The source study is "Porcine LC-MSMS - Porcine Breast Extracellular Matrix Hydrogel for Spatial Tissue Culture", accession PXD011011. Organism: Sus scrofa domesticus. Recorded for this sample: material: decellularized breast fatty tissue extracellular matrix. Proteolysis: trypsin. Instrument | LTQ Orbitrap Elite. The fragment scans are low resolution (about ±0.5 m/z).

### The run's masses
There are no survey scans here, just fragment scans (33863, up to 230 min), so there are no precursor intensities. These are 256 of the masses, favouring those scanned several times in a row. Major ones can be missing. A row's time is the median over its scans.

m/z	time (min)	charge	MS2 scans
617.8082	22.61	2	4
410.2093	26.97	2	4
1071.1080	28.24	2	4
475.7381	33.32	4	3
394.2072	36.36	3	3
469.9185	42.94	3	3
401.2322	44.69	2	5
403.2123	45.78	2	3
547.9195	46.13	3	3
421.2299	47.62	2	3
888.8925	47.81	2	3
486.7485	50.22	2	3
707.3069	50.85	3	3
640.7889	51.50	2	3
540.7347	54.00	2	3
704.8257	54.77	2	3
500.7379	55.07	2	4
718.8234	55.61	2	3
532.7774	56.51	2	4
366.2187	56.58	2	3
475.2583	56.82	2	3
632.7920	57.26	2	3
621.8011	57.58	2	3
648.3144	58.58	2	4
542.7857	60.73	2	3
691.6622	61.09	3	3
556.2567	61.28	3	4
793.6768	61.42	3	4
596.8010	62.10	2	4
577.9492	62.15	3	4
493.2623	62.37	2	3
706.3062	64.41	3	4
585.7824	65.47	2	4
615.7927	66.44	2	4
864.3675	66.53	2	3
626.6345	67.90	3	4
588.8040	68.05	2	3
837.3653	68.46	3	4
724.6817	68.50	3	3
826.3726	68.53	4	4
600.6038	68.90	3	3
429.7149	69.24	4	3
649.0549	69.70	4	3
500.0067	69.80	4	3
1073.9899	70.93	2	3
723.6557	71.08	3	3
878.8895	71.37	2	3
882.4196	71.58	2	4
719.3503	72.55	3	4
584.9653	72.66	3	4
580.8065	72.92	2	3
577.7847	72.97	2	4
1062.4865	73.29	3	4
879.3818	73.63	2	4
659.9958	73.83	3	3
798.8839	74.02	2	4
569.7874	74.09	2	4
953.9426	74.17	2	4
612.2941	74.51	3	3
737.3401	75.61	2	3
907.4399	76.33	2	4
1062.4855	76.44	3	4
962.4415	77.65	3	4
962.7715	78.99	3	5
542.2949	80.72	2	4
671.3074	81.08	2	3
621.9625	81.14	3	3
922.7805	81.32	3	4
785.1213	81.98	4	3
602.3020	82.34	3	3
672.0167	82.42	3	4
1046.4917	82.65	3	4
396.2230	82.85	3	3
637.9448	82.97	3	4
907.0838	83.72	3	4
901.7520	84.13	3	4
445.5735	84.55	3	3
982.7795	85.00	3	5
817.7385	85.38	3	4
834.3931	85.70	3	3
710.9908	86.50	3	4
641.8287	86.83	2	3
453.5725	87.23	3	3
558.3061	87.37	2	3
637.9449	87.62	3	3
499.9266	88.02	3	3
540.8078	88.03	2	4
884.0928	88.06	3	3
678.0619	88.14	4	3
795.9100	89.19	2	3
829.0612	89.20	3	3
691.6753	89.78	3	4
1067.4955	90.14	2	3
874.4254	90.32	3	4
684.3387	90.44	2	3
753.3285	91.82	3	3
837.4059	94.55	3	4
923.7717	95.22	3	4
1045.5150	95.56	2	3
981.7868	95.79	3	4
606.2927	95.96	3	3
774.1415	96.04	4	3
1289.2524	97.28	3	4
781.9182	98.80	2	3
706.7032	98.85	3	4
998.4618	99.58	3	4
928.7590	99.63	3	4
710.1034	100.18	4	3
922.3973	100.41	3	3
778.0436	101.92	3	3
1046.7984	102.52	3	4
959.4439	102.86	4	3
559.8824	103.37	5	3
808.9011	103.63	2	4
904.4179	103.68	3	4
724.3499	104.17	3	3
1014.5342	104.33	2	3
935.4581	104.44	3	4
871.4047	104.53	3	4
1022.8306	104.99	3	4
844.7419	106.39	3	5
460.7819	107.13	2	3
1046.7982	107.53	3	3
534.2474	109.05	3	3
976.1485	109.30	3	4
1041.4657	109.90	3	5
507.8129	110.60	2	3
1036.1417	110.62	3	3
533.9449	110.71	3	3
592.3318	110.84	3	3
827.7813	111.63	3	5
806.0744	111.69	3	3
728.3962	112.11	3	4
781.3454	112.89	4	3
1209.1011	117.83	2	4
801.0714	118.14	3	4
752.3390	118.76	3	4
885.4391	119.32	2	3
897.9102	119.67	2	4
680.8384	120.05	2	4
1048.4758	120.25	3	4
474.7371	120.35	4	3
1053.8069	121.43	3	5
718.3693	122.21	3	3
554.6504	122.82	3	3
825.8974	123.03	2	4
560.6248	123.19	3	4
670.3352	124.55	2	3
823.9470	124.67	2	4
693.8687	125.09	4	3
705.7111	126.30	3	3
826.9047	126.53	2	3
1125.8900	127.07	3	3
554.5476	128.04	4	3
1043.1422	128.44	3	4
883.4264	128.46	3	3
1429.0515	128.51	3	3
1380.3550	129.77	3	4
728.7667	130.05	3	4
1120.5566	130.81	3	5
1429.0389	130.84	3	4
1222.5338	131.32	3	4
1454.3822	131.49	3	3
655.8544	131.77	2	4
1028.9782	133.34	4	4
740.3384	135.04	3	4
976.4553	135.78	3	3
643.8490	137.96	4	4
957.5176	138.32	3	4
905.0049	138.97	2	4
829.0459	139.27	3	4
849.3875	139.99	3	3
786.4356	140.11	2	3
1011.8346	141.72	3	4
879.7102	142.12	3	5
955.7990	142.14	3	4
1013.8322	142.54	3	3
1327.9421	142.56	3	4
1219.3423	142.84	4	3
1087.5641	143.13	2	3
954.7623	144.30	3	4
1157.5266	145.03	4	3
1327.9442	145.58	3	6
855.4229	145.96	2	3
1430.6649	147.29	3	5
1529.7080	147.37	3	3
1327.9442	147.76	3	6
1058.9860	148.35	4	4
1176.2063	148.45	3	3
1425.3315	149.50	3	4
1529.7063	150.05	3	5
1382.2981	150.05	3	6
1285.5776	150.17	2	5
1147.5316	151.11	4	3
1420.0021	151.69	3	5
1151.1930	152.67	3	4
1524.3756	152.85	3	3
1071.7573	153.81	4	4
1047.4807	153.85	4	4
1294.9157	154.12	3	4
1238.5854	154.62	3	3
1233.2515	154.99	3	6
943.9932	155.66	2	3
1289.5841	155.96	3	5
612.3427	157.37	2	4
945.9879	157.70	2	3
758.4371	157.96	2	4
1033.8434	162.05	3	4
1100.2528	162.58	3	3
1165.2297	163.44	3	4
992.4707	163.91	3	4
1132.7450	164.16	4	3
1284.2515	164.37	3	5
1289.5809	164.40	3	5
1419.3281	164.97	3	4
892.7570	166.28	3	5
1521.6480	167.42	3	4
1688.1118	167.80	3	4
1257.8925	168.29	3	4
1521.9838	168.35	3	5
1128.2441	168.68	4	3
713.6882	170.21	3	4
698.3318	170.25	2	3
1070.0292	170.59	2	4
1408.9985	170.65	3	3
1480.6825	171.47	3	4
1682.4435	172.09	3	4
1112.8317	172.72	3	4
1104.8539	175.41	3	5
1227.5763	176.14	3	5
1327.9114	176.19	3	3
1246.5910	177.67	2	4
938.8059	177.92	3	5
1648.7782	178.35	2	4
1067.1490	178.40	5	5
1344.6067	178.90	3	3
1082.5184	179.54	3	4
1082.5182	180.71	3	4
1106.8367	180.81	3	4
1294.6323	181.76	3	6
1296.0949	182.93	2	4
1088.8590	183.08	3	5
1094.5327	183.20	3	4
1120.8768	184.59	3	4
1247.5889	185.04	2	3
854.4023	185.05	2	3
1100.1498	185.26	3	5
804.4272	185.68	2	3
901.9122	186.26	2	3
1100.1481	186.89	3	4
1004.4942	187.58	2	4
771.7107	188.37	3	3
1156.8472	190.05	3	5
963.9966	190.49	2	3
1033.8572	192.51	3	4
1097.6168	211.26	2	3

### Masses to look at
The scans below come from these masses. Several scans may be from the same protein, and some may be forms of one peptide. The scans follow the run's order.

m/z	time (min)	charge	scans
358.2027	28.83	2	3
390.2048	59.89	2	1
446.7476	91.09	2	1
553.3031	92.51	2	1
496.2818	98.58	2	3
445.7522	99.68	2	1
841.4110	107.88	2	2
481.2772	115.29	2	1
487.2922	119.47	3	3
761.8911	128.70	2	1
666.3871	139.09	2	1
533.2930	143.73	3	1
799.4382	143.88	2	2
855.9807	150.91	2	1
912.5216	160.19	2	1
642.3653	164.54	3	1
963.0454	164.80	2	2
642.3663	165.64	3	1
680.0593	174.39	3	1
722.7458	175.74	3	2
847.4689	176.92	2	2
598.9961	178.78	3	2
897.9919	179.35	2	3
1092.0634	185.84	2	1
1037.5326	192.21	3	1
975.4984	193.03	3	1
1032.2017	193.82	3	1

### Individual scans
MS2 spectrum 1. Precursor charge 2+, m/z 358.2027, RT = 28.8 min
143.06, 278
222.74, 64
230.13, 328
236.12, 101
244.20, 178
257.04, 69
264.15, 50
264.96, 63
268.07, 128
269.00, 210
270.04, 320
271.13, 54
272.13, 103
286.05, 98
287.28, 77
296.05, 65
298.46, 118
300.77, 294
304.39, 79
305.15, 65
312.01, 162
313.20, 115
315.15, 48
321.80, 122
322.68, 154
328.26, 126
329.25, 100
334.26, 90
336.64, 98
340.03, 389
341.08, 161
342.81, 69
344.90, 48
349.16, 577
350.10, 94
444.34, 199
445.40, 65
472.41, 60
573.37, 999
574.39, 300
Candidate: AAESLPK (good)
Source protein: Collagen alpha-3(VI) chain (COL6A3, A0A8D1N6W3)
Peak labels: 444.34 -> y4; 222.74 -> y4²⁺; 573.37 -> y5; 322.68 -> y6²⁺; 143.06 -> b2; 272.13 -> b3; 472.41 -> b5; 244.20 -> y2 or a3; 349.16 -> precursor-H2O²⁺; 445.40 -> y4 M+1; 574.39 -> y5 M+1

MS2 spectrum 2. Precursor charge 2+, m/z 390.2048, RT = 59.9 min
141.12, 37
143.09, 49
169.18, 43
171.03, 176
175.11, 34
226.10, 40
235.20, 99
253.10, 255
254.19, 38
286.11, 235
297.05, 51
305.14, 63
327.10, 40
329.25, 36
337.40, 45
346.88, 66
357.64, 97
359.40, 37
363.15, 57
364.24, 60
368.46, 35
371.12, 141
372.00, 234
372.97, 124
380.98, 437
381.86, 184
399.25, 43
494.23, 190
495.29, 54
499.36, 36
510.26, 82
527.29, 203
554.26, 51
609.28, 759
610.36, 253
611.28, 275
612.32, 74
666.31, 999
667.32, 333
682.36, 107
Candidate: IGDLQPH (firm)
Source protein: Collagen alpha-3(VI) chain (COL6A3, A0A8D1N6W3)
Peak labels: 253.10 -> y2; 494.23 -> y4; 609.28 -> y5; 305.14 -> y5²⁺; 666.31 -> y6; 171.03 -> b2; 286.11 -> b3; 399.25 -> b4; 527.29 -> b5; 363.15 -> y3-H2O; 510.26 -> b5-NH3; 143.09 -> a2; 499.36 -> a5; 380.98 -> precursor-H2O²⁺; 495.29 -> y4 M+1; 610.36 -> y5 M+1; 667.32 -> y6 M+1

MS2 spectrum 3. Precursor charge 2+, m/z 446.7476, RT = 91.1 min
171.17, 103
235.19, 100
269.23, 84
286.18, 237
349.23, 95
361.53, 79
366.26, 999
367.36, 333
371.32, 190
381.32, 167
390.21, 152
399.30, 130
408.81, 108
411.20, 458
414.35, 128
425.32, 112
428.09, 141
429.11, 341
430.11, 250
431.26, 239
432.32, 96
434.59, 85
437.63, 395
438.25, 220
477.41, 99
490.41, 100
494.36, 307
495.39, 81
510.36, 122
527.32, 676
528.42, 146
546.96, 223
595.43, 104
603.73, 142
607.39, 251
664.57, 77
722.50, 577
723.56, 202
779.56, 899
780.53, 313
Relative to scan 2, the neutral mass is about 113.09 Da heavier. The peaks in common include that scan's b2, b3, b4 and b5. Shifted by that mass, divided by the ion's charge: that scan's y2 to 366.26 (y3 here), y4 to 607.39 (y5 here), y5 to 722.50 (y6 here), y5²⁺ to 361.53 (y6²⁺ here), y6 to 779.56 (y7 here).
Candidate: IGDLQPHI (firm)
Source protein: Collagen alpha-3(VI) chain (COL6A3, A0A8D1N6W3)
Peak labels: 269.23 -> y2; 366.26 -> y3; 494.36 -> y4; 607.39 -> y5; 722.50 -> y6; 361.53 -> y6²⁺; 779.56 -> y7; 390.21 -> y7²⁺; 171.17 -> b2; 286.18 -> b3; 399.30 -> b4; 527.32 -> b5; 510.36 -> b5-NH3; 371.32 -> a4; 437.63 -> precursor-H2O²⁺; 367.36 -> y3 M+1; 495.39 -> y4 M+1; 528.42 -> b5 M+1; 723.56 -> y6 M+1; 780.53 -> y7 M+1

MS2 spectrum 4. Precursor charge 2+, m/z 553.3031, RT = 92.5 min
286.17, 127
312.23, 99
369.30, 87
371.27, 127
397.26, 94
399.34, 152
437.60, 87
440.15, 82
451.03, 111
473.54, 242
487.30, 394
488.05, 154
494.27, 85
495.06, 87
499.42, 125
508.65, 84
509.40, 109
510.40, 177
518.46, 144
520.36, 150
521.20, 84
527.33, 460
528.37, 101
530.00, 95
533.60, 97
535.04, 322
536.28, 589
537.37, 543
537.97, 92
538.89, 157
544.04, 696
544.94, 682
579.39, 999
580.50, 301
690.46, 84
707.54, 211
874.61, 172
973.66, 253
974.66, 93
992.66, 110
Relative to scan 3, the neutral mass is about 213.11 Da heavier. Recurring here: scan 3's b3, b4 and b5. Shifted by that mass: scan 3's y3 to 579.39 (y5 here), y4 to 707.54 (y6 here), y7 to 992.66 (y9 here).
Candidate: IGDLQPHIVN (firm)
Source protein: Collagen alpha-3(VI) chain (COL6A3, A0A8D1N6W3)
Peak labels: 579.39 -> y5; 707.54 -> y6; 992.66 -> y9; 286.17 -> b3; 399.34 -> b4; 527.33 -> b5; 874.61 -> b8; 973.66 -> b9; 487.30 -> b9²⁺; 690.46 -> y6-NH3; 509.40 -> b5-H2O; 510.40 -> b5-NH3; 371.27 -> a4; 499.42 -> a5; 544.04 -> precursor-H2O²⁺; 528.37 -> b5 M+1; 580.50 -> y5 M+1; 974.66 -> b9 M+1

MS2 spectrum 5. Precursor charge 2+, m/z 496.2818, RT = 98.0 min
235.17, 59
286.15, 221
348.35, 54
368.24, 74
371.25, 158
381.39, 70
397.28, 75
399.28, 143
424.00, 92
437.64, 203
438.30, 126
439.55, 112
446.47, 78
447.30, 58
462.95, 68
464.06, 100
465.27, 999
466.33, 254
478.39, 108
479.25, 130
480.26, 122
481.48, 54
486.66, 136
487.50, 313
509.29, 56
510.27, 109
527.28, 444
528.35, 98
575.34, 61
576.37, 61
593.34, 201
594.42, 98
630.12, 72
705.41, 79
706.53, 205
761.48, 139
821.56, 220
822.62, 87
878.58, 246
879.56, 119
Against scan 3, this peptide measures about 99.07 Da heavier. The peaks in common include that scan's b3, b4 and b5. Shifted by that mass: scan 3's y2 to 368.24 (y3 here), y3 to 465.27 (y4 here), y4 to 593.34 (y5 here), y5 to 706.53 (y6 here), y6 to 821.56 (y7 here).
Candidate: IGDLQPHIV (firm)
Source protein: Collagen alpha-3(VI) chain (COL6A3, A0A8D1N6W3)
Peak labels: 368.24 -> y3; 465.27 -> y4; 593.34 -> y5; 706.53 -> y6; 821.56 -> y7; 878.58 -> y8; 286.15 -> b3; 399.28 -> b4; 527.28 -> b5; 761.48 -> b7; 575.34 -> y5-H2O; 509.29 -> b5-H2O; 510.27 -> b5-NH3; 487.50 -> precursor-H2O²⁺; 466.33 -> y4 M+1; 528.35 -> b5 M+1; 594.42 -> y5 M+1; 822.62 -> y7 M+1; 879.56 -> y8 M+1

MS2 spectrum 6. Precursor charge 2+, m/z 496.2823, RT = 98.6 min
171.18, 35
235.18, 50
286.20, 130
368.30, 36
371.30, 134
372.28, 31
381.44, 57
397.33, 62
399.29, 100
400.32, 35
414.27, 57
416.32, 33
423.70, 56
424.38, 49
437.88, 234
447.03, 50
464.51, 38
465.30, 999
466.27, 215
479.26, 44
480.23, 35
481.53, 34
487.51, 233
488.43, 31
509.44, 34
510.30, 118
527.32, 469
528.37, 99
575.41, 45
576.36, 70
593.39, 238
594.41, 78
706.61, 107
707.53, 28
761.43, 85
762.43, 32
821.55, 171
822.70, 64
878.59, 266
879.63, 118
The same precursor as scan 5. The peaks in common include scan 5's b5, b7, y3, y4, y5, y6, y7 and y8.
Candidate: IGDLQPHIV (firm)
Source protein: Collagen alpha-3(VI) chain (COL6A3, A0A8D1N6W3)
Peak labels: 368.30 -> y3; 465.30 -> y4; 593.39 -> y5; 706.61 -> y6; 821.55 -> y7; 878.59 -> y8; 171.18 -> b2; 286.20 -> b3; 399.29 -> b4; 527.32 -> b5; 761.43 -> b7; 437.88 -> b8²⁺; 575.41 -> y5-H2O; 576.36 -> y5-NH3; 509.44 -> b5-H2O; 510.30 -> b5-NH3; 371.30 -> a4; 487.51 -> precursor-H2O²⁺; 400.32 -> b4 M+1; 466.27 -> y4 M+1; 528.37 -> b5 M+1; 594.41 -> y5 M+1; 707.53 -> y6 M+1; 762.43 -> b7 M+1; 822.70 -> y7 M+1; 879.63 -> y8 M+1

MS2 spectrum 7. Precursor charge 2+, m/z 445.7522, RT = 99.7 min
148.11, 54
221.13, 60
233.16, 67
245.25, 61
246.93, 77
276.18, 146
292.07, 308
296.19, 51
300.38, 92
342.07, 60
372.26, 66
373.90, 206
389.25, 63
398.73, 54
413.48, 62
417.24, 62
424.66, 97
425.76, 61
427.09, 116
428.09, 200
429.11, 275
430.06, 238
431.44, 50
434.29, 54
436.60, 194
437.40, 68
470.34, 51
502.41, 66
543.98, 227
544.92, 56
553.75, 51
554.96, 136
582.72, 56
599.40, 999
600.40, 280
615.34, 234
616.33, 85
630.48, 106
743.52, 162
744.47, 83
Candidate: SGFPLLKE (firm)
Source protein: Collagen alpha-3(VI) chain (COL6A3, A0A8D1N6W3)
Peak labels: 148.11 -> y1; 276.18 -> y2; 599.40 -> y5; 300.38 -> y5²⁺; 373.90 -> y6²⁺; 292.07 -> b3; 615.34 -> b6; 743.52 -> b7; 436.60 -> precursor-H2O²⁺; 600.40 -> y5 M+1; 616.33 -> b6 M+1; 744.47 -> b7 M+1

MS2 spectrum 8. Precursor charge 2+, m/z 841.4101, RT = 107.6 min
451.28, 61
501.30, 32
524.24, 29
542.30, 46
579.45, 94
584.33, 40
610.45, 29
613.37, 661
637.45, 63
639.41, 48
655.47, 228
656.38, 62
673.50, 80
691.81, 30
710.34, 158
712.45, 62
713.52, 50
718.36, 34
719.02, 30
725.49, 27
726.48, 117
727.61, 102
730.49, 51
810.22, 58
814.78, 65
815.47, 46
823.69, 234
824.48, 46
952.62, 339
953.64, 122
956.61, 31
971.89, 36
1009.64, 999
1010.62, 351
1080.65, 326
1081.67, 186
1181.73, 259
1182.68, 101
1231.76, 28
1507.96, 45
Candidate: IDGSQTAGPEFQYIR (firm)
Source protein: Collagen alpha-3(VI) chain (COL6A3, A0A8D1N6W3)
Peak labels: 451.28 -> y3; 579.45 -> y4; 726.48 -> y5; 952.62 -> y7; 1009.64 -> y8; 1080.65 -> y9; 1181.73 -> y10; 501.30 -> b5; 673.50 -> b7; 730.49 -> b8; 956.61 -> b10; 1231.76 -> b12; 1507.96 -> b14; 584.33 -> b6-H2O; 712.45 -> b8-H2O; 655.47 -> b7-H2O or y11²⁺; 953.64 -> y7 M+1; 1010.62 -> y8 M+1; 1081.67 -> y9 M+1; 1182.68 -> y10 M+1

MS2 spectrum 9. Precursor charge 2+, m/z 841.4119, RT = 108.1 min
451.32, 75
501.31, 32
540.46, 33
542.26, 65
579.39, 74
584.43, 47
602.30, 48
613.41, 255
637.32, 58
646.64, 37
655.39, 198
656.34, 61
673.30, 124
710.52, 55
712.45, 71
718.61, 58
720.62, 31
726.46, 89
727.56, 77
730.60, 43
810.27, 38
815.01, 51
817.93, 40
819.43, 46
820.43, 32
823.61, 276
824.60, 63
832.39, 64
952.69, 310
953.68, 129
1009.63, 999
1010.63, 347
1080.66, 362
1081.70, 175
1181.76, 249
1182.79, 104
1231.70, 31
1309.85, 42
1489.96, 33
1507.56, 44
The same precursor as scan 8. The peaks in common include scan 8's b12, y3, y4, y5, y7, y8, y9 and y10.
Candidate: IDGSQTAGPEFQYIR (firm)
Source protein: Collagen alpha-3(VI) chain (COL6A3, A0A8D1N6W3)
Peak labels: 451.32 -> y3; 579.39 -> y4; 726.46 -> y5; 952.69 -> y7; 1009.63 -> y8; 1080.66 -> y9; 1181.76 -> y10; 1309.85 -> y11; 501.31 -> b5; 602.30 -> b6; 673.30 -> b7; 730.60 -> b8; 1231.70 -> b12; 584.43 -> b6-H2O; 712.45 -> b8-H2O; 655.39 -> b7-H2O or y11²⁺; 832.39 -> precursor-H2O²⁺; 953.68 -> y7 M+1; 1010.63 -> y8 M+1; 1081.70 -> y9 M+1; 1182.79 -> y10 M+1

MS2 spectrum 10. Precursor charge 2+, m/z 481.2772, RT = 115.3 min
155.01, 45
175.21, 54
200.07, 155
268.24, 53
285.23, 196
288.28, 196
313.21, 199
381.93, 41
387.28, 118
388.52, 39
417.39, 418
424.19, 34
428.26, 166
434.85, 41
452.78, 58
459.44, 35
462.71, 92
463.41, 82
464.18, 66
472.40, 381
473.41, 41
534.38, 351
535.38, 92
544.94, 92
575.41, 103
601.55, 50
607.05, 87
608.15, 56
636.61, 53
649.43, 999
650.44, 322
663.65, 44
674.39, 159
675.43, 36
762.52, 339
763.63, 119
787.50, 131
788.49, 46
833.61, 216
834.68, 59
Candidate: GAALDFVLR (firm)
Source protein: Collagen alpha-3(VI) chain (COL6A3, A0A8D1N6W3)
Peak labels: 175.21 -> y1; 288.28 -> y2; 387.28 -> y3; 534.38 -> y4; 649.43 -> y5; 762.52 -> y6; 381.93 -> y6²⁺; 833.61 -> y7; 417.39 -> y7²⁺; 452.78 -> y8²⁺; 200.07 -> b3; 313.21 -> b4; 428.26 -> b5; 575.41 -> b6; 674.39 -> b7; 787.50 -> b8; 285.23 -> a4; 472.40 -> precursor-H2O²⁺; 535.38 -> y4 M+1; 650.44 -> y5 M+1; 675.43 -> b7 M+1; 763.63 -> y6 M+1; 788.49 -> b8 M+1; 834.68 -> y7 M+1

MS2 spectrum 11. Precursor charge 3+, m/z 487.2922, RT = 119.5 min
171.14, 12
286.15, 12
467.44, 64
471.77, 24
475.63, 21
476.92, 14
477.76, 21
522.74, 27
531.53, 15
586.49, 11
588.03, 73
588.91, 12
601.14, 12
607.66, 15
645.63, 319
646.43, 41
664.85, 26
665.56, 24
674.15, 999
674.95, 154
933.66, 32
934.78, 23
Relative to scan 6, the neutral mass is about 468.30 Da heavier. Shared peaks include that scan's b2 and b3. Shifted by that mass: scan 6's y4 to 933.66 (y8 here).
Candidate: IGDLQPHIVNLLK (firm)
Source protein: Collagen alpha-3(VI) chain (COL6A3, A0A8D1N6W3)
Peak labels: 586.49 -> y5; 933.66 -> y8; 467.44 -> y8²⁺; 588.03 -> y10²⁺; 645.63 -> y11²⁺; 674.15 -> y12²⁺; 171.14 -> b2; 286.15 -> b3; 664.85 -> y12-H2O²⁺; 934.78 -> y8 M+1

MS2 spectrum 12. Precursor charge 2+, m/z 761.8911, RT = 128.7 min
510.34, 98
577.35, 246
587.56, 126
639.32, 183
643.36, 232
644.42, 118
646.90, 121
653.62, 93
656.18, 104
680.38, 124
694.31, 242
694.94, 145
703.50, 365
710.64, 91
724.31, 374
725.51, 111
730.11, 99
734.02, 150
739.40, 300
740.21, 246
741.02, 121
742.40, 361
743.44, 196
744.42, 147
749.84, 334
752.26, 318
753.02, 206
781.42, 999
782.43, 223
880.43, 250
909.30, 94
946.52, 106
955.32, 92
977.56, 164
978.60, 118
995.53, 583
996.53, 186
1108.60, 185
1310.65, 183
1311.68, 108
Candidate: LVDSLDVGFDTSRV (firm)
Source protein: Collagen alpha-3(VI) chain (COL6A3, A0A8D1N6W3)
Peak labels: 577.35 -> y5; 724.31 -> y6; 781.42 -> y7; 880.43 -> y8; 995.53 -> y9; 1108.60 -> y10; 1310.65 -> y12; 643.36 -> b6; 742.40 -> b7; 946.52 -> b9; 703.50 -> b13²⁺; 510.34 -> b5-H2O; 644.42 -> b6 M+1; 725.51 -> y6 M+1; 743.44 -> b7 M+1; 782.43 -> y7 M+1; 996.53 -> y9 M+1; 1311.68 -> y12 M+1

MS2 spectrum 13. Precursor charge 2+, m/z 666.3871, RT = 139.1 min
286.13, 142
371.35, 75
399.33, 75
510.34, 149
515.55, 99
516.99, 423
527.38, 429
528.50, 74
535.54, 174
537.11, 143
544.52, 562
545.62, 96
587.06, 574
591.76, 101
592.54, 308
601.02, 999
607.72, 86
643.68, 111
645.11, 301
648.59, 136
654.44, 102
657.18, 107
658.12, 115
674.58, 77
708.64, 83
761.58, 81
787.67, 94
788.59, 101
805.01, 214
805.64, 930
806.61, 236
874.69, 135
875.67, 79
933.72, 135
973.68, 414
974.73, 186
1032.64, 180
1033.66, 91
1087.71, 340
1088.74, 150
Against scan 4, the neutral mass is about 226.17 Da heavier. The peaks in common include scan 4's b3, b4, b5, b8 and b9. Shifted by that mass: scan 4's y5 to 805.64 (y7 here), y6 to 933.72 (y8 here).
Candidate: IGDLQPHIVNLL (firm)
Source protein: Collagen alpha-3(VI) chain (COL6A3, A0A8D1N6W3)
Peak labels: 708.64 -> y6; 805.64 -> y7; 933.72 -> y8; 286.13 -> b3; 399.33 -> b4; 527.38 -> b5; 761.58 -> b7; 874.69 -> b8; 973.68 -> b9; 1087.71 -> b10; 544.52 -> b10²⁺; 788.59 -> y7-NH3; 510.34 -> b5-NH3; 371.35 -> a4; 601.02 -> b11²⁺ or y11-H2O²⁺; 528.50 -> b5 M+1; 806.61 -> y7 M+1; 875.67 -> b8 M+1; 974.73 -> b9 M+1; 1088.74 -> b10 M+1

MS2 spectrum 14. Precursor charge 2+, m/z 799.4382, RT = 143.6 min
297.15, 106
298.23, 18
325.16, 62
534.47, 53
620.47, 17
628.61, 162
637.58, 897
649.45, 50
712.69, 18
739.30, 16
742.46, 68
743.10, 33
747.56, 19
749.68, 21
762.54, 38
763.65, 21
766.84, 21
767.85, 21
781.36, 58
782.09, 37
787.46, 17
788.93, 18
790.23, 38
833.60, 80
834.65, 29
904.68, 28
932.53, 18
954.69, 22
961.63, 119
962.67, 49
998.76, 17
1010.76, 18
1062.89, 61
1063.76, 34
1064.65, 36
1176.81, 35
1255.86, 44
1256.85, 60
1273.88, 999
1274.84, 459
Relative to scan 10, this peptide measures about 636.32 Da heavier. The peaks in common include that scan's y4, y5, y6 and y7. Moved by the same mass: scan 10's b5 to 1064.65 (b12 here).
Candidate: GGPIPNTGAALDFVLR (firm)
Source protein: Collagen alpha-3(VI) chain (COL6A3, A0A8D1N6W3)
Peak labels: 534.47 -> y4; 649.45 -> y5; 762.54 -> y6; 833.60 -> y7; 904.68 -> y8; 961.63 -> y9; 1176.81 -> y11; 1273.88 -> y12; 742.46 -> y14²⁺; 325.16 -> b4; 1064.65 -> b12; 1255.86 -> y12-H2O; 1256.85 -> y12-NH3; 628.61 -> y12-H2O²⁺; 620.47 -> b7-NH3; 747.56 -> b9-H2O; 297.15 -> a4; 637.58 -> y12²⁺ or b7; 763.65 -> y6 M+1; 834.65 -> y7 M+1; 962.67 -> y9 M+1; 1274.84 -> y12 M+1

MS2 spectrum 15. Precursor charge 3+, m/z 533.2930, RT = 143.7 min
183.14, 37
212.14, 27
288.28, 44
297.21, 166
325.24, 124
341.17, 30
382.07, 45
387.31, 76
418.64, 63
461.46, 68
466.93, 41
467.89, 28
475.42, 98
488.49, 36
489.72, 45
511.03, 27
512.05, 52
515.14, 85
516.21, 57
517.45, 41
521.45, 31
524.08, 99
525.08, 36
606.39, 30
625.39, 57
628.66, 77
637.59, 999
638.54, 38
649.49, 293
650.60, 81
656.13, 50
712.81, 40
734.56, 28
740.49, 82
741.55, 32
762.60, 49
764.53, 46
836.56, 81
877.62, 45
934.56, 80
Same neutral mass as scan 14, in a different charge state and at about the same time. Recurring here: scan 14's b4, y5 and y6.
Candidate: GGPIPNTGAALDFVLR (good)
Source protein: Collagen alpha-3(VI) chain (COL6A3, A0A8D1N6W3)
Peak labels: 288.28 -> y2; 387.31 -> y3; 649.49 -> y5; 762.60 -> y6; 637.59 -> y12²⁺; 212.14 -> b3; 325.24 -> b4; 836.56 -> b10; 475.42 -> b11²⁺; 606.39 -> b13²⁺; 656.13 -> b14²⁺; 524.08 -> b12-H2O²⁺; 297.21 -> a4; 650.60 -> y5 M+1

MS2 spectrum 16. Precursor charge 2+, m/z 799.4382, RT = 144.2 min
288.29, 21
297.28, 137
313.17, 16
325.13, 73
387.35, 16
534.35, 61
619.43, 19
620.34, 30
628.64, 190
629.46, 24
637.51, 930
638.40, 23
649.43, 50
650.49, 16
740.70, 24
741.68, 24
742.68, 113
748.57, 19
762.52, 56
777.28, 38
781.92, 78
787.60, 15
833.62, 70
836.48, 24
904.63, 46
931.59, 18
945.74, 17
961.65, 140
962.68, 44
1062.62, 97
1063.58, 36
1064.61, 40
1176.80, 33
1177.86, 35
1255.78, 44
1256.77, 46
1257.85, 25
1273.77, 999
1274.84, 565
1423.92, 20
Same precursor as scan 14. Recurring here: scan 14's y5, y6, y7, y8, y9, y11, y12 and y14²⁺.
Candidate: GGPIPNTGAALDFVLR (firm)
Source protein: Collagen alpha-3(VI) chain (COL6A3, A0A8D1N6W3)
Peak labels: 288.29 -> y2; 387.35 -> y3; 534.35 -> y4; 649.43 -> y5; 762.52 -> y6; 833.62 -> y7; 904.63 -> y8; 961.65 -> y9; 1062.62 -> y10; 1176.80 -> y11; 1273.77 -> y12; 742.68 -> y14²⁺; 325.13 -> b4; 836.48 -> b10; 1064.61 -> b12; 1423.92 -> b15; 1255.78 -> y12-H2O; 1256.77 -> y12-NH3; 628.64 -> y12-H2O²⁺; 619.43 -> b7-H2O; 620.34 -> b7-NH3; 931.59 -> b11-H2O; 297.28 -> a4; 637.51 -> y12²⁺ or b7; 650.49 -> y5 M+1; 962.68 -> y9 M+1; 1063.58 -> y10 M+1; 1257.85 -> y12-NH3 M+1; 1274.84 -> y12 M+1

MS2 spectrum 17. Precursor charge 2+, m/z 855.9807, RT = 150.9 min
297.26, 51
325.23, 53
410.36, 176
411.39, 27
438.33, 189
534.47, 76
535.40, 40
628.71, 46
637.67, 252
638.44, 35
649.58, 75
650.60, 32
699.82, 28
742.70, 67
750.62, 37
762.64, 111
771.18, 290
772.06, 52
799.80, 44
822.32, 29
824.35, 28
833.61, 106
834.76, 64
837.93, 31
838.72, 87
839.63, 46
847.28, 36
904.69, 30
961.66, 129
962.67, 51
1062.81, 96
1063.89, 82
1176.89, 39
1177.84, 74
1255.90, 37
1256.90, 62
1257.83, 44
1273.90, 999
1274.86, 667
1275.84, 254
Against scan 14, this peptide measures about 113.08 Da heavier. Shared peaks include scan 14's y4, y6, y7, y8, y9, y11, y12 and y14²⁺. Shifted by that mass: scan 14's b4 to 438.33 (b5 here), b12 to 1177.84 (b13 here).
Candidate: LGGPIPNTGAALDFVLR (firm)
Source protein: Collagen alpha-3(VI) chain (COL6A3, A0A8D1N6W3)
Peak labels: 534.47 -> y4; 762.64 -> y6; 833.61 -> y7; 904.69 -> y8; 961.66 -> y9; 1176.89 -> y11; 1273.90 -> y12; 637.67 -> y12²⁺; 742.70 -> y14²⁺; 771.18 -> y15²⁺; 799.80 -> y16²⁺; 325.23 -> b4; 438.33 -> b5; 750.62 -> b8; 1177.84 -> b13; 1255.90 -> y12-H2O; 1256.90 -> y12-NH3; 410.36 -> a5; 1062.81 -> y10 or b12; 847.28 -> precursor-H2O²⁺; 834.76 -> y7 M+1; 962.67 -> y9 M+1; 1257.83 -> y12-NH3 M+1; 1274.86 -> y12 M+1

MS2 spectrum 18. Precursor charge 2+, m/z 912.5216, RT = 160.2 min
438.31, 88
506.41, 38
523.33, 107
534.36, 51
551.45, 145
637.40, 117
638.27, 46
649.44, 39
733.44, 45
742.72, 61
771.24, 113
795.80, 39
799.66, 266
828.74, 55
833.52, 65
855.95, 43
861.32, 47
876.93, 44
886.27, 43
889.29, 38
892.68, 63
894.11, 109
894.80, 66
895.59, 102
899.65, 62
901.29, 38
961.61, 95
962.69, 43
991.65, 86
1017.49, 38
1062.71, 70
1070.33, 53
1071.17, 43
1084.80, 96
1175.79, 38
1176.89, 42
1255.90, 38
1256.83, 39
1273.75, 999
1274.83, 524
Compared with scan 17, the neutral mass is about 113.08 Da heavier. Recurring here: scan 17's y4, y7, y9, y12, y12²⁺, y14²⁺, y15²⁺ and y16²⁺. Shifted by that mass: that scan's b4 to 438.31 (b5 here), b5 to 551.45 (b6 here).
Candidate: LLGGPIPNTGAALDFVLR (firm)
Source protein: Collagen alpha-3(VI) chain (COL6A3, A0A8D1N6W3)
Peak labels: 534.36 -> y4; 649.44 -> y5; 833.52 -> y7; 961.61 -> y9; 1273.75 -> y12; 637.40 -> y12²⁺; 742.72 -> y14²⁺; 771.24 -> y15²⁺; 799.66 -> y16²⁺; 855.95 -> y17²⁺; 438.31 -> b5; 551.45 -> b6; 991.65 -> b11; 1175.79 -> b13; 892.68 -> a10; 962.69 -> y9 M+1; 1274.83 -> y12 M+1

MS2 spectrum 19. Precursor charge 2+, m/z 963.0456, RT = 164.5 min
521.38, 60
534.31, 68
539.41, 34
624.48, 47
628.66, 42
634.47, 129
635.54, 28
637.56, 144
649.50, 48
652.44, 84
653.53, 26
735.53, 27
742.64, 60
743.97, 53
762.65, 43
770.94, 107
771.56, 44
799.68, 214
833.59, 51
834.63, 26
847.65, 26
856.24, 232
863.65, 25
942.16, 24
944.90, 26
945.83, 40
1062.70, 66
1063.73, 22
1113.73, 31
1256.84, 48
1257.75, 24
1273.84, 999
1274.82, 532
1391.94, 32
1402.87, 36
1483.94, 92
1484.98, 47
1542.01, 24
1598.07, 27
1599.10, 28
Compared with scan 18, the neutral mass is about 101.05 Da heavier. The peaks in common include scan 18's y5, y7, y12, y12²⁺, y14²⁺, y15²⁺, y16²⁺ and y17²⁺. Moved by the same mass: scan 18's b5 to 539.41 (b6 here), b6 to 652.44 (b7 here), y9 to 1062.70 (y10 here).
Candidate: TLLGGPIPNTGAALDFVLR (firm)
Source protein: Collagen alpha-3(VI) chain (COL6A3, A0A8D1N6W3)
Peak labels: 534.31 -> y4; 649.50 -> y5; 762.65 -> y6; 833.59 -> y7; 1062.70 -> y10; 1273.84 -> y12; 637.56 -> y12²⁺; 1483.94 -> y14; 742.64 -> y14²⁺; 770.94 -> y15²⁺; 1598.07 -> y16; 799.68 -> y16²⁺; 856.24 -> y17²⁺; 539.41 -> b6; 652.44 -> b7; 863.65 -> b9; 1391.94 -> b15; 1256.84 -> y12-NH3; 521.38 -> b6-H2O; 634.47 -> b7-H2O; 624.48 -> a7; 635.54 -> b7-H2O M+1; 653.53 -> b7 M+1; 834.63 -> y7 M+1; 1063.73 -> y10 M+1; 1257.75 -> y12-NH3 M+1; 1274.82 -> y12 M+1; 1484.98 -> y14 M+1; 1599.10 -> y16 M+1

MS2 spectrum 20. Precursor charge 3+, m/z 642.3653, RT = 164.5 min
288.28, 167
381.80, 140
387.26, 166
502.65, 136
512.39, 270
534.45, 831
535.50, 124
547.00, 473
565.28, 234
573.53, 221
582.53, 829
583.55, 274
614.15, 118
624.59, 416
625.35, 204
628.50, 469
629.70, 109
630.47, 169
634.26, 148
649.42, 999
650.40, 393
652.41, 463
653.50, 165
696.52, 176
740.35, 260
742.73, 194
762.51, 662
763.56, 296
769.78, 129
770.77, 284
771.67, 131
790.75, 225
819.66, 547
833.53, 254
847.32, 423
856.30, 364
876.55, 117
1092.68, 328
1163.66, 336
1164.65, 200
The same neutral mass as scan 19, in a different charge state and at about the same time. The peaks in common include that scan's b7, y4, y5, y6, y7, y14²⁺, y15²⁺ and y17²⁺.
Candidate: TLLGGPIPNTGAALDFVLR (firm)
Source protein: Collagen alpha-3(VI) chain (COL6A3, A0A8D1N6W3)
Peak labels: 288.28 -> y2; 387.26 -> y3; 534.45 -> y4; 649.42 -> y5; 762.51 -> y6; 381.80 -> y6²⁺; 833.53 -> y7; 742.73 -> y14²⁺; 770.77 -> y15²⁺; 856.30 -> y17²⁺; 652.41 -> b7; 1092.68 -> b12; 547.00 -> b12²⁺; 1163.66 -> b13; 582.53 -> b13²⁺; 696.52 -> b15²⁺; 769.78 -> b16²⁺; 819.66 -> b17²⁺; 573.53 -> b13-H2O²⁺; 535.50 -> y4 M+1; 650.40 -> y5 M+1; 653.50 -> b7 M+1; 763.56 -> y6 M+1; 1164.65 -> b13 M+1

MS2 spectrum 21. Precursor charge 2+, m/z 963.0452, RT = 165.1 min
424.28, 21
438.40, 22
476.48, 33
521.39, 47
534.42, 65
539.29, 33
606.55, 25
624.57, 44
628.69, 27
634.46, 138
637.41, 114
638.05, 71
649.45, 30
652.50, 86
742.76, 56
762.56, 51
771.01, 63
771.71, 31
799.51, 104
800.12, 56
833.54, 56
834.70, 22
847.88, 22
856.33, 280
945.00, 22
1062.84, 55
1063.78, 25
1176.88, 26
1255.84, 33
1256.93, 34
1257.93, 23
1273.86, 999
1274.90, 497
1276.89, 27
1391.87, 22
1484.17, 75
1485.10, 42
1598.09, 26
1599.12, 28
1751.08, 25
Same precursor as scan 19. Shared peaks include that scan's y6, y7, y12, y12²⁺, y15²⁺, y16, y16²⁺ and y17²⁺.
Candidate: TLLGGPIPNTGAALDFVLR (firm)
Source protein: Collagen alpha-3(VI) chain (COL6A3, A0A8D1N6W3)
Peak labels: 534.42 -> y4; 649.45 -> y5; 762.56 -> y6; 833.54 -> y7; 1273.86 -> y12; 637.41 -> y12²⁺; 771.01 -> y15²⁺; 1598.09 -> y16; 799.51 -> y16²⁺; 856.33 -> y17²⁺; 539.29 -> b6; 652.50 -> b7; 1276.89 -> b14; 1391.87 -> b15; 1751.08 -> b18; 1255.84 -> y12-H2O; 424.28 -> b5-H2O; 521.39 -> b6-H2O; 634.46 -> b7-H2O; 624.57 -> a7; 834.70 -> y7 M+1; 1274.90 -> y12 M+1; 1599.12 -> y16 M+1

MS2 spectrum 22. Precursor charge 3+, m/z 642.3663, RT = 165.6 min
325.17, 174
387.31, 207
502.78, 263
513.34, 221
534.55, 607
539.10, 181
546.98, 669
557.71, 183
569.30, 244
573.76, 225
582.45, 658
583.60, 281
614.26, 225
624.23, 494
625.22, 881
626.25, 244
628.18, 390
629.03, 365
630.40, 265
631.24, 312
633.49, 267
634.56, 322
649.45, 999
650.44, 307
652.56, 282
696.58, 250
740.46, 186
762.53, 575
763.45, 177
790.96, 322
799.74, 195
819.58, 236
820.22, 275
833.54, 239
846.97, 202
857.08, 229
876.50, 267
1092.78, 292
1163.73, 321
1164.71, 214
The same neutral mass as scan 19, at another charge. The peaks in common include scan 19's b7, y4, y5, y6, y7 and y16²⁺.
Candidate: TLLGGPIPNTGAALDFVLR (good)
Source protein: Collagen alpha-3(VI) chain (COL6A3, A0A8D1N6W3)
Peak labels: 387.31 -> y3; 534.55 -> y4; 649.45 -> y5; 762.53 -> y6; 833.54 -> y7; 799.74 -> y16²⁺; 652.56 -> b7; 1092.78 -> b12; 546.98 -> b12²⁺; 1163.73 -> b13; 582.45 -> b13²⁺; 696.58 -> b15²⁺; 819.58 -> b17²⁺; 650.44 -> y5 M+1; 763.45 -> y6 M+1; 1164.71 -> b13 M+1

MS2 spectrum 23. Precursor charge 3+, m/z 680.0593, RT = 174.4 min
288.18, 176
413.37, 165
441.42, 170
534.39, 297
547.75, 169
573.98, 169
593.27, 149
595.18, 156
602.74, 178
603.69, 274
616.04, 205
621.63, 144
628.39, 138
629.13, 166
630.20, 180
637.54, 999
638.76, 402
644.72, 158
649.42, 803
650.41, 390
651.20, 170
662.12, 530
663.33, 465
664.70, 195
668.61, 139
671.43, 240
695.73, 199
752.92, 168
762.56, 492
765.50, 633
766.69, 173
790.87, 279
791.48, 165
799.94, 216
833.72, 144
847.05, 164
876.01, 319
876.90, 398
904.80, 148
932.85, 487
Relative to scan 22, the neutral mass is about 113.08 Da heavier. The peaks in common include that scan's y4, y5 and y6. Shifted by that mass, divided by the ion's charge: that scan's b7 to 765.50 (b8 here), b12²⁺ to 603.69 (b13²⁺ here), b15²⁺ to 752.92 (b16²⁺ here), b17²⁺ to 876.01 (b18²⁺ here).
Candidate: LTLLGGPIPNTGAALDFVLR (good)
Source protein: Collagen alpha-3(VI) chain (COL6A3, A0A8D1N6W3)
Peak labels: 288.18 -> y2; 534.39 -> y4; 649.42 -> y5; 762.56 -> y6; 637.54 -> y12²⁺; 441.42 -> b4; 765.50 -> b8; 603.69 -> b13²⁺; 695.73 -> b15²⁺; 752.92 -> b16²⁺; 876.01 -> b18²⁺; 932.85 -> b19²⁺; 628.39 -> y12-H2O²⁺; 847.05 -> y17-H2O²⁺; 413.37 -> a4; 650.41 -> y5 M+1; 766.69 -> b8 M+1

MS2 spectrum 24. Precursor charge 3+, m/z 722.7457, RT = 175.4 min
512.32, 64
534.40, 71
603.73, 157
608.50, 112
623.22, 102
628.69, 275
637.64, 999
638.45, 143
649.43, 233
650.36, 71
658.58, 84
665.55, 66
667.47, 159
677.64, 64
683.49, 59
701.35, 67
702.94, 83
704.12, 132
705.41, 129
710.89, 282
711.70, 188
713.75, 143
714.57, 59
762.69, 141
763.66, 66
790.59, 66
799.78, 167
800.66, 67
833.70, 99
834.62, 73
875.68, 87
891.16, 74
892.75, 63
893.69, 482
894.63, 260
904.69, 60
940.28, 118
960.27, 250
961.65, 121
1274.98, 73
Relative to scan 23, this peptide measures about 128.06 Da heavier. Shared peaks include scan 23's y4, y5 and y12²⁺. Moved by the same mass, divided by the ion's charge: scan 23's b8 to 893.69 (b9 here), b13²⁺ to 667.47 (b14²⁺ here), b18²⁺ to 940.28 (b19²⁺ here).
Candidate: QLTLLGGPIPNTGAALDFVLR (good)
Source protein: Collagen alpha-3(VI) chain (COL6A3, A0A8D1N6W3)
Peak labels: 534.40 -> y4; 649.43 -> y5; 833.70 -> y7; 904.69 -> y8; 961.65 -> y9; 637.64 -> y12²⁺; 799.78 -> y16²⁺; 683.49 -> b7; 893.69 -> b9; 603.73 -> b12²⁺; 667.47 -> b14²⁺; 702.94 -> b15²⁺; 940.28 -> b19²⁺; 628.69 -> y12-H2O²⁺; 790.59 -> y16-H2O²⁺; 608.50 -> b6-H2O; 665.55 -> b7-H2O; 875.68 -> b9-H2O; 623.22 -> b13-H2O²⁺; 658.58 -> b14-H2O²⁺; 650.36 -> y5 M+1; 894.63 -> b9 M+1

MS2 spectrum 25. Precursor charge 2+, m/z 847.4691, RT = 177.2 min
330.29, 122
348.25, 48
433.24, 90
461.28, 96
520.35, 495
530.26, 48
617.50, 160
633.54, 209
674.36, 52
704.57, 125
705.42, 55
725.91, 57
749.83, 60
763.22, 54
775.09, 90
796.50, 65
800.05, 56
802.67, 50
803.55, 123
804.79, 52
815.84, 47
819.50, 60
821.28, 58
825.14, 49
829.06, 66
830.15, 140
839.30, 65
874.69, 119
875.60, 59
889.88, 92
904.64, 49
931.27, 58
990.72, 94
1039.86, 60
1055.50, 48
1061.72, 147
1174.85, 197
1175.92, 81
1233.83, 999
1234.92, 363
Candidate: ISFIPDFAVAIPTFR (firm)
Source protein: Collagen alpha-3(VI) chain (COL6A3, A0A8D1N6W3)
Peak labels: 520.35 -> y4; 633.54 -> y5; 704.57 -> y6; 803.55 -> y7; 874.69 -> y8; 1233.83 -> y11; 617.50 -> y11²⁺; 348.25 -> b3; 461.28 -> b4; 990.72 -> b9; 1061.72 -> b10; 1174.85 -> b11; 330.29 -> b3-H2O; 802.67 -> b7-H2O; 705.42 -> y6 M+1; 875.60 -> y8 M+1; 1175.92 -> b11 M+1; 1234.92 -> y11 M+1

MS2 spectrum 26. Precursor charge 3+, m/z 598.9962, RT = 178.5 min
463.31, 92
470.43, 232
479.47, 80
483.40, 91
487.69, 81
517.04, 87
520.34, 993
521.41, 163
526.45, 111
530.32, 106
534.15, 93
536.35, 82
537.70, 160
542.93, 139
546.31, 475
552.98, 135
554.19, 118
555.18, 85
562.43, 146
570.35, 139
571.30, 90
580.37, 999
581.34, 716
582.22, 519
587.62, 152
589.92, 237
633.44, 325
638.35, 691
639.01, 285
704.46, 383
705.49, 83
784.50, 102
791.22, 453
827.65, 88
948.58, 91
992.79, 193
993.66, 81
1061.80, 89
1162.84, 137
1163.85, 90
Against scan 25, the neutral mass is about 101.04 Da heavier. The peaks in common include that scan's y4, y5 and y6. Shifted by that mass: scan 25's b4 to 562.43 (b5 here), b10 to 1162.84 (b11 here).
Candidate: TISFIPDFAVAIPTFR (good)
Source protein: Collagen alpha-3(VI) chain (COL6A3, A0A8D1N6W3)
Peak labels: 520.34 -> y4; 633.44 -> y5; 704.46 -> y6; 791.22 -> y14²⁺; 562.43 -> b5; 546.31 -> b10²⁺; 1162.84 -> b11; 638.35 -> b12²⁺; 521.41 -> y4 M+1; 705.49 -> y6 M+1; 1163.85 -> b11 M+1

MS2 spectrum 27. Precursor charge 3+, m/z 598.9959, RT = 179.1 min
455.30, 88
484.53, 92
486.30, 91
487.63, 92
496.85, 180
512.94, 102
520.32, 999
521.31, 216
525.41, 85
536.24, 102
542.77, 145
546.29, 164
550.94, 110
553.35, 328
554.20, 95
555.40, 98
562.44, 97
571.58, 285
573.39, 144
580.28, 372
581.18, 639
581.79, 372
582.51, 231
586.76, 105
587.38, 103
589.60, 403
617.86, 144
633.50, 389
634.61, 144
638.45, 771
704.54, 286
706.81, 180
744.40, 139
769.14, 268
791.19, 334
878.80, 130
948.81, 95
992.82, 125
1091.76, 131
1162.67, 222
The same precursor as scan 26. The peaks in common include scan 26's b5, b10²⁺, b11, b12²⁺, y4, y5, y6 and y14²⁺.
Candidate: TISFIPDFAVAIPTFR (good)
Source protein: Collagen alpha-3(VI) chain (COL6A3, A0A8D1N6W3)
Peak labels: 520.32 -> y4; 633.50 -> y5; 704.54 -> y6; 791.19 -> y14²⁺; 562.44 -> b5; 496.85 -> b9²⁺; 1091.76 -> b10; 546.29 -> b10²⁺; 1162.67 -> b11; 581.79 -> b11²⁺; 638.45 -> b12²⁺; 521.31 -> y4 M+1; 634.61 -> y5 M+1

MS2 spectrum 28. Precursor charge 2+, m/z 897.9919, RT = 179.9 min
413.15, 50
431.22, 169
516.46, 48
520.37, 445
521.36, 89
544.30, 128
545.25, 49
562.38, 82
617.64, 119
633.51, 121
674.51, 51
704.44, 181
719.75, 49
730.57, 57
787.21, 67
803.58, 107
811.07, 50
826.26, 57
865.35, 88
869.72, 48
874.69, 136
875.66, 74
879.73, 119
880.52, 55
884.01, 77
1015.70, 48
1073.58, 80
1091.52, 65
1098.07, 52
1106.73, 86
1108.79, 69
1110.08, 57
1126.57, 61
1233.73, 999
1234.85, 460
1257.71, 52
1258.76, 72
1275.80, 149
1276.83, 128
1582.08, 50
Same neutral mass as scan 26, in a different charge state. Shared peaks include scan 26's b5, y4, y5 and y6.
Candidate: TISFIPDFAVAIPTFR (good)
Source protein: Collagen alpha-3(VI) chain (COL6A3, A0A8D1N6W3)
Peak labels: 520.37 -> y4; 633.51 -> y5; 704.44 -> y6; 803.58 -> y7; 874.69 -> y8; 1233.73 -> y11; 617.64 -> y11²⁺; 562.38 -> b5; 1091.52 -> b10; 1275.80 -> b12; 431.22 -> b4-H2O; 544.30 -> b5-H2O; 1073.58 -> b10-H2O; 1257.71 -> b12-H2O; 1258.76 -> b12-NH3; 521.36 -> y4 M+1; 545.25 -> b5-H2O M+1; 875.66 -> y8 M+1; 1234.85 -> y11 M+1; 1276.83 -> b12 M+1

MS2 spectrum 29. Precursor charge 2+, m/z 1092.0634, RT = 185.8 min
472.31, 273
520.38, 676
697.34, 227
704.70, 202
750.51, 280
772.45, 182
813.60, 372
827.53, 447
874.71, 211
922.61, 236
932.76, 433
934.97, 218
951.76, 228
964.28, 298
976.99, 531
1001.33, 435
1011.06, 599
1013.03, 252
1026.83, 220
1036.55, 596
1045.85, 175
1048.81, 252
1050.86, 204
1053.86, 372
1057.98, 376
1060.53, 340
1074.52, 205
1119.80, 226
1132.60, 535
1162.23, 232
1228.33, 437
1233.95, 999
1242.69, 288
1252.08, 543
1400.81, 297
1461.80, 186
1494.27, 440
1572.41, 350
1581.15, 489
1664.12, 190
Compared with scan 28, this peptide measures about 388.14 Da heavier. The peaks in common include that scan's y4, y6, y8 and y11. Moved by the same mass: that scan's b12 to 1664.12 (b15 here).
Candidate: EMQTISFIPDFAVAIPTFR (fair)
Source protein: Collagen alpha-3(VI) chain (COL6A3, A0A8D1N6W3), if the peptide is right
Peak labels: 520.38 -> y4; 704.70 -> y6; 874.71 -> y8; 1233.95 -> y11; 1494.27 -> y13; 1581.15 -> y14; 1664.12 -> b15; 1119.80 -> y10-NH3; 472.31 -> b4-H2O; 932.76 -> b8-H2O; 1461.80 -> b13-H2O; 922.61 -> a8

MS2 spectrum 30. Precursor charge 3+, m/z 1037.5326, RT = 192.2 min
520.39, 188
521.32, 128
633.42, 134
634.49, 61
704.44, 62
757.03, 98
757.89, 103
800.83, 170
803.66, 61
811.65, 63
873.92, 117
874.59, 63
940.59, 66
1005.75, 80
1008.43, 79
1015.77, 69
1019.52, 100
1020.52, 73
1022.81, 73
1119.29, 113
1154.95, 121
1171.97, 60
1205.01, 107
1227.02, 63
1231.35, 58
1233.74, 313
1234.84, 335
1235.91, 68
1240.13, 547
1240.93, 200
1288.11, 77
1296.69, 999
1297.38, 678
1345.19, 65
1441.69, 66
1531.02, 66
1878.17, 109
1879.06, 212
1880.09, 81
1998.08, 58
Compared with scan 28, the neutral mass is about 1315.61 Da heavier. Recurring here: scan 28's y4, y5, y6, y7, y8 and y11. Shifted by that mass: that scan's b5 to 1878.17 (b18 here).
Candidate: GIGIGNADITEM(ox)QTISFIPDFAVAIPTFR (good)
Source protein: Collagen alpha-3(VI) chain (COL6A3, A0A8D1N6W3)
Peak labels: 520.39 -> y4; 633.42 -> y5; 704.44 -> y6; 803.66 -> y7; 874.59 -> y8; 1233.74 -> y11; 811.65 -> b9; 1531.02 -> b15; 1878.17 -> b18; 1119.29 -> b21²⁺; 1154.95 -> b22²⁺; 757.03 -> b15-H2O²⁺; 873.92 -> b17-H2O²⁺; 634.49 -> y5 M+1

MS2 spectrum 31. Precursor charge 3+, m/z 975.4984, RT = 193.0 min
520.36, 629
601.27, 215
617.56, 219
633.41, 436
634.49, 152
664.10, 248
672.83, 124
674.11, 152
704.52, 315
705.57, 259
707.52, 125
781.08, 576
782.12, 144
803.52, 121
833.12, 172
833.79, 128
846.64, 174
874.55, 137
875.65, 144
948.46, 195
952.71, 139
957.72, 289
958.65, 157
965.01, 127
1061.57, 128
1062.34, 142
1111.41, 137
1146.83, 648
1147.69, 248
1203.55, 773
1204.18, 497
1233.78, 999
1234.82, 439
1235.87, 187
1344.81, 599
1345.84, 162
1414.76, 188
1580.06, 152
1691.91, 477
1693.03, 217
Relative to scan 28, the neutral mass is about 1129.50 Da heavier. Shared peaks include that scan's y4, y5, y6, y7, y8, y11 and y11²⁺. Moved by the same mass: scan 28's b5 to 1691.91 (b16 here).
Candidate: GIGNADITEMQTISFIPDFAVAIPTFR (good)
Source protein: Collagen alpha-3(VI) chain (COL6A3, A0A8D1N6W3)
Peak labels: 520.36 -> y4; 633.41 -> y5; 704.52 -> y6; 803.52 -> y7; 874.55 -> y8; 1233.78 -> y11; 617.56 -> y11²⁺; 674.11 -> y12²⁺; 1344.81 -> b13; 672.83 -> b13²⁺; 1691.91 -> b16; 846.64 -> b16²⁺; 952.71 -> b18²⁺; 1061.57 -> b20²⁺; 1111.41 -> b21²⁺; 1146.83 -> b22²⁺; 1203.55 -> b23²⁺; 664.10 -> b13-H2O²⁺; 1414.76 -> b14-NH3; 707.52 -> b14-H2O²⁺; 781.08 -> b15-H2O²⁺; 634.49 -> y5 M+1; 1234.82 -> y11 M+1; 1345.84 -> b13 M+1; 1693.03 -> b16 M+1

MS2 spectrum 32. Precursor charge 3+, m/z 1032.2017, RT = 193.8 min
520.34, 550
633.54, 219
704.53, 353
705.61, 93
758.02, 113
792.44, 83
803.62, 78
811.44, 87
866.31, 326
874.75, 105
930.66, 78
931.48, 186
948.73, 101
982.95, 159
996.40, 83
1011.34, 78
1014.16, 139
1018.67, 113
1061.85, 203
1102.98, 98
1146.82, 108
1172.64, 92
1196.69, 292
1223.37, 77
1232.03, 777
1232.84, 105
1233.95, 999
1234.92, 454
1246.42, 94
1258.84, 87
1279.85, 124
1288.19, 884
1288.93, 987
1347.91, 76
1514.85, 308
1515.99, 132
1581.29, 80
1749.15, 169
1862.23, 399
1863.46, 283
Against scan 30, the neutral mass is about 15.99 Da lighter. Recurring here: that scan's b9, y4, y5, y6, y7, y8 and y11. Shifted by that mass, divided by the ion's charge: that scan's b15 to 1514.85, b18 to 1862.23, b22²⁺ to 1146.82.
Candidate: GIGIGNADITEMQTISFIPDFAVAIPTFR (good)
Source protein: Collagen alpha-3(VI) chain (COL6A3, A0A8D1N6W3)
Peak labels: 520.34 -> y4; 633.54 -> y5; 704.53 -> y6; 803.62 -> y7; 874.75 -> y8; 1233.95 -> y11; 811.44 -> b9; 1172.64 -> b12; 1514.85 -> b15; 758.02 -> b15²⁺; 1749.15 -> b17; 1862.23 -> b18; 931.48 -> b18²⁺; 1146.82 -> b22²⁺; 1232.03 -> b24²⁺; 1288.19 -> b25²⁺; 1018.67 -> y18-H2O²⁺; 866.31 -> b17-H2O²⁺; 705.61 -> y6 M+1; 1234.92 -> y11 M+1; 1515.99 -> b15 M+1

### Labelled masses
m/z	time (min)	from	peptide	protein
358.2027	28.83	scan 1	AAESLPK	COL6A3
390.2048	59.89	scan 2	IGDLQPH	COL6A3
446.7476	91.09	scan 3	IGDLQPHI	COL6A3
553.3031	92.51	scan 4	IGDLQPHIVN	COL6A3
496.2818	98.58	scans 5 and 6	IGDLQPHIV	COL6A3
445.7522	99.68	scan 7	SGFPLLKE	COL6A3
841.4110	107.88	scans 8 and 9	IDGSQTAGPEFQYIR	COL6A3
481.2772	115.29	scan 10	GAALDFVLR	COL6A3
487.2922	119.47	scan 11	IGDLQPHIVNLLK	COL6A3
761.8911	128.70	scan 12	LVDSLDVGFDTSRV	COL6A3
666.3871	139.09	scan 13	IGDLQPHIVNLL	COL6A3
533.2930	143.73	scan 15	GGPIPNTGAALDFVLR	COL6A3
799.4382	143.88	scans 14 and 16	GGPIPNTGAALDFVLR	COL6A3
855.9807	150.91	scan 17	LGGPIPNTGAALDFVLR	COL6A3
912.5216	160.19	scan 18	LLGGPIPNTGAALDFVLR	COL6A3
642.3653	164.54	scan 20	TLLGGPIPNTGAALDFVLR	COL6A3
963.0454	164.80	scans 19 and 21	TLLGGPIPNTGAALDFVLR	COL6A3
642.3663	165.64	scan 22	TLLGGPIPNTGAALDFVLR	COL6A3
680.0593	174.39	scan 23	LTLLGGPIPNTGAALDFVLR	COL6A3
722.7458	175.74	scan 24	QLTLLGGPIPNTGAALDFVLR	COL6A3
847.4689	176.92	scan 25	ISFIPDFAVAIPTFR	COL6A3
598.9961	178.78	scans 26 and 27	TISFIPDFAVAIPTFR	COL6A3
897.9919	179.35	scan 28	TISFIPDFAVAIPTFR	COL6A3
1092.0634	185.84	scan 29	EMQTISFIPDFAVAIPTFR (uncertain)	COL6A3, if the peptide is right
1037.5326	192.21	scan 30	GIGIGNADITEM(ox)QTISFIPDFAVAIPTFR	COL6A3
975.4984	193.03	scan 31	GIGNADITEMQTISFIPDFAVAIPTFR	COL6A3
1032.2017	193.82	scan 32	GIGIGNADITEMQTISFIPDFAVAIPTFR	COL6A3

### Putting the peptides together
- Scans 1, 2, 3, 4, 5, 6, 7, 8, 9, 10, 11, 12, 13, 14, 15, 16, 17, 18, 19, 20, 21, 22, 23, 24, 25, 26, 27, 28, 30, 31 and 32: 21 peptides of Collagen alpha-3(VI) chain (COL6A3, A0A8D1N6W3). These scans cover residues 788-807, 835-842, 890-910, 957-985, 1031-1045 and 1051-1064 of its 2917 residues. Scan 29 may belong here too.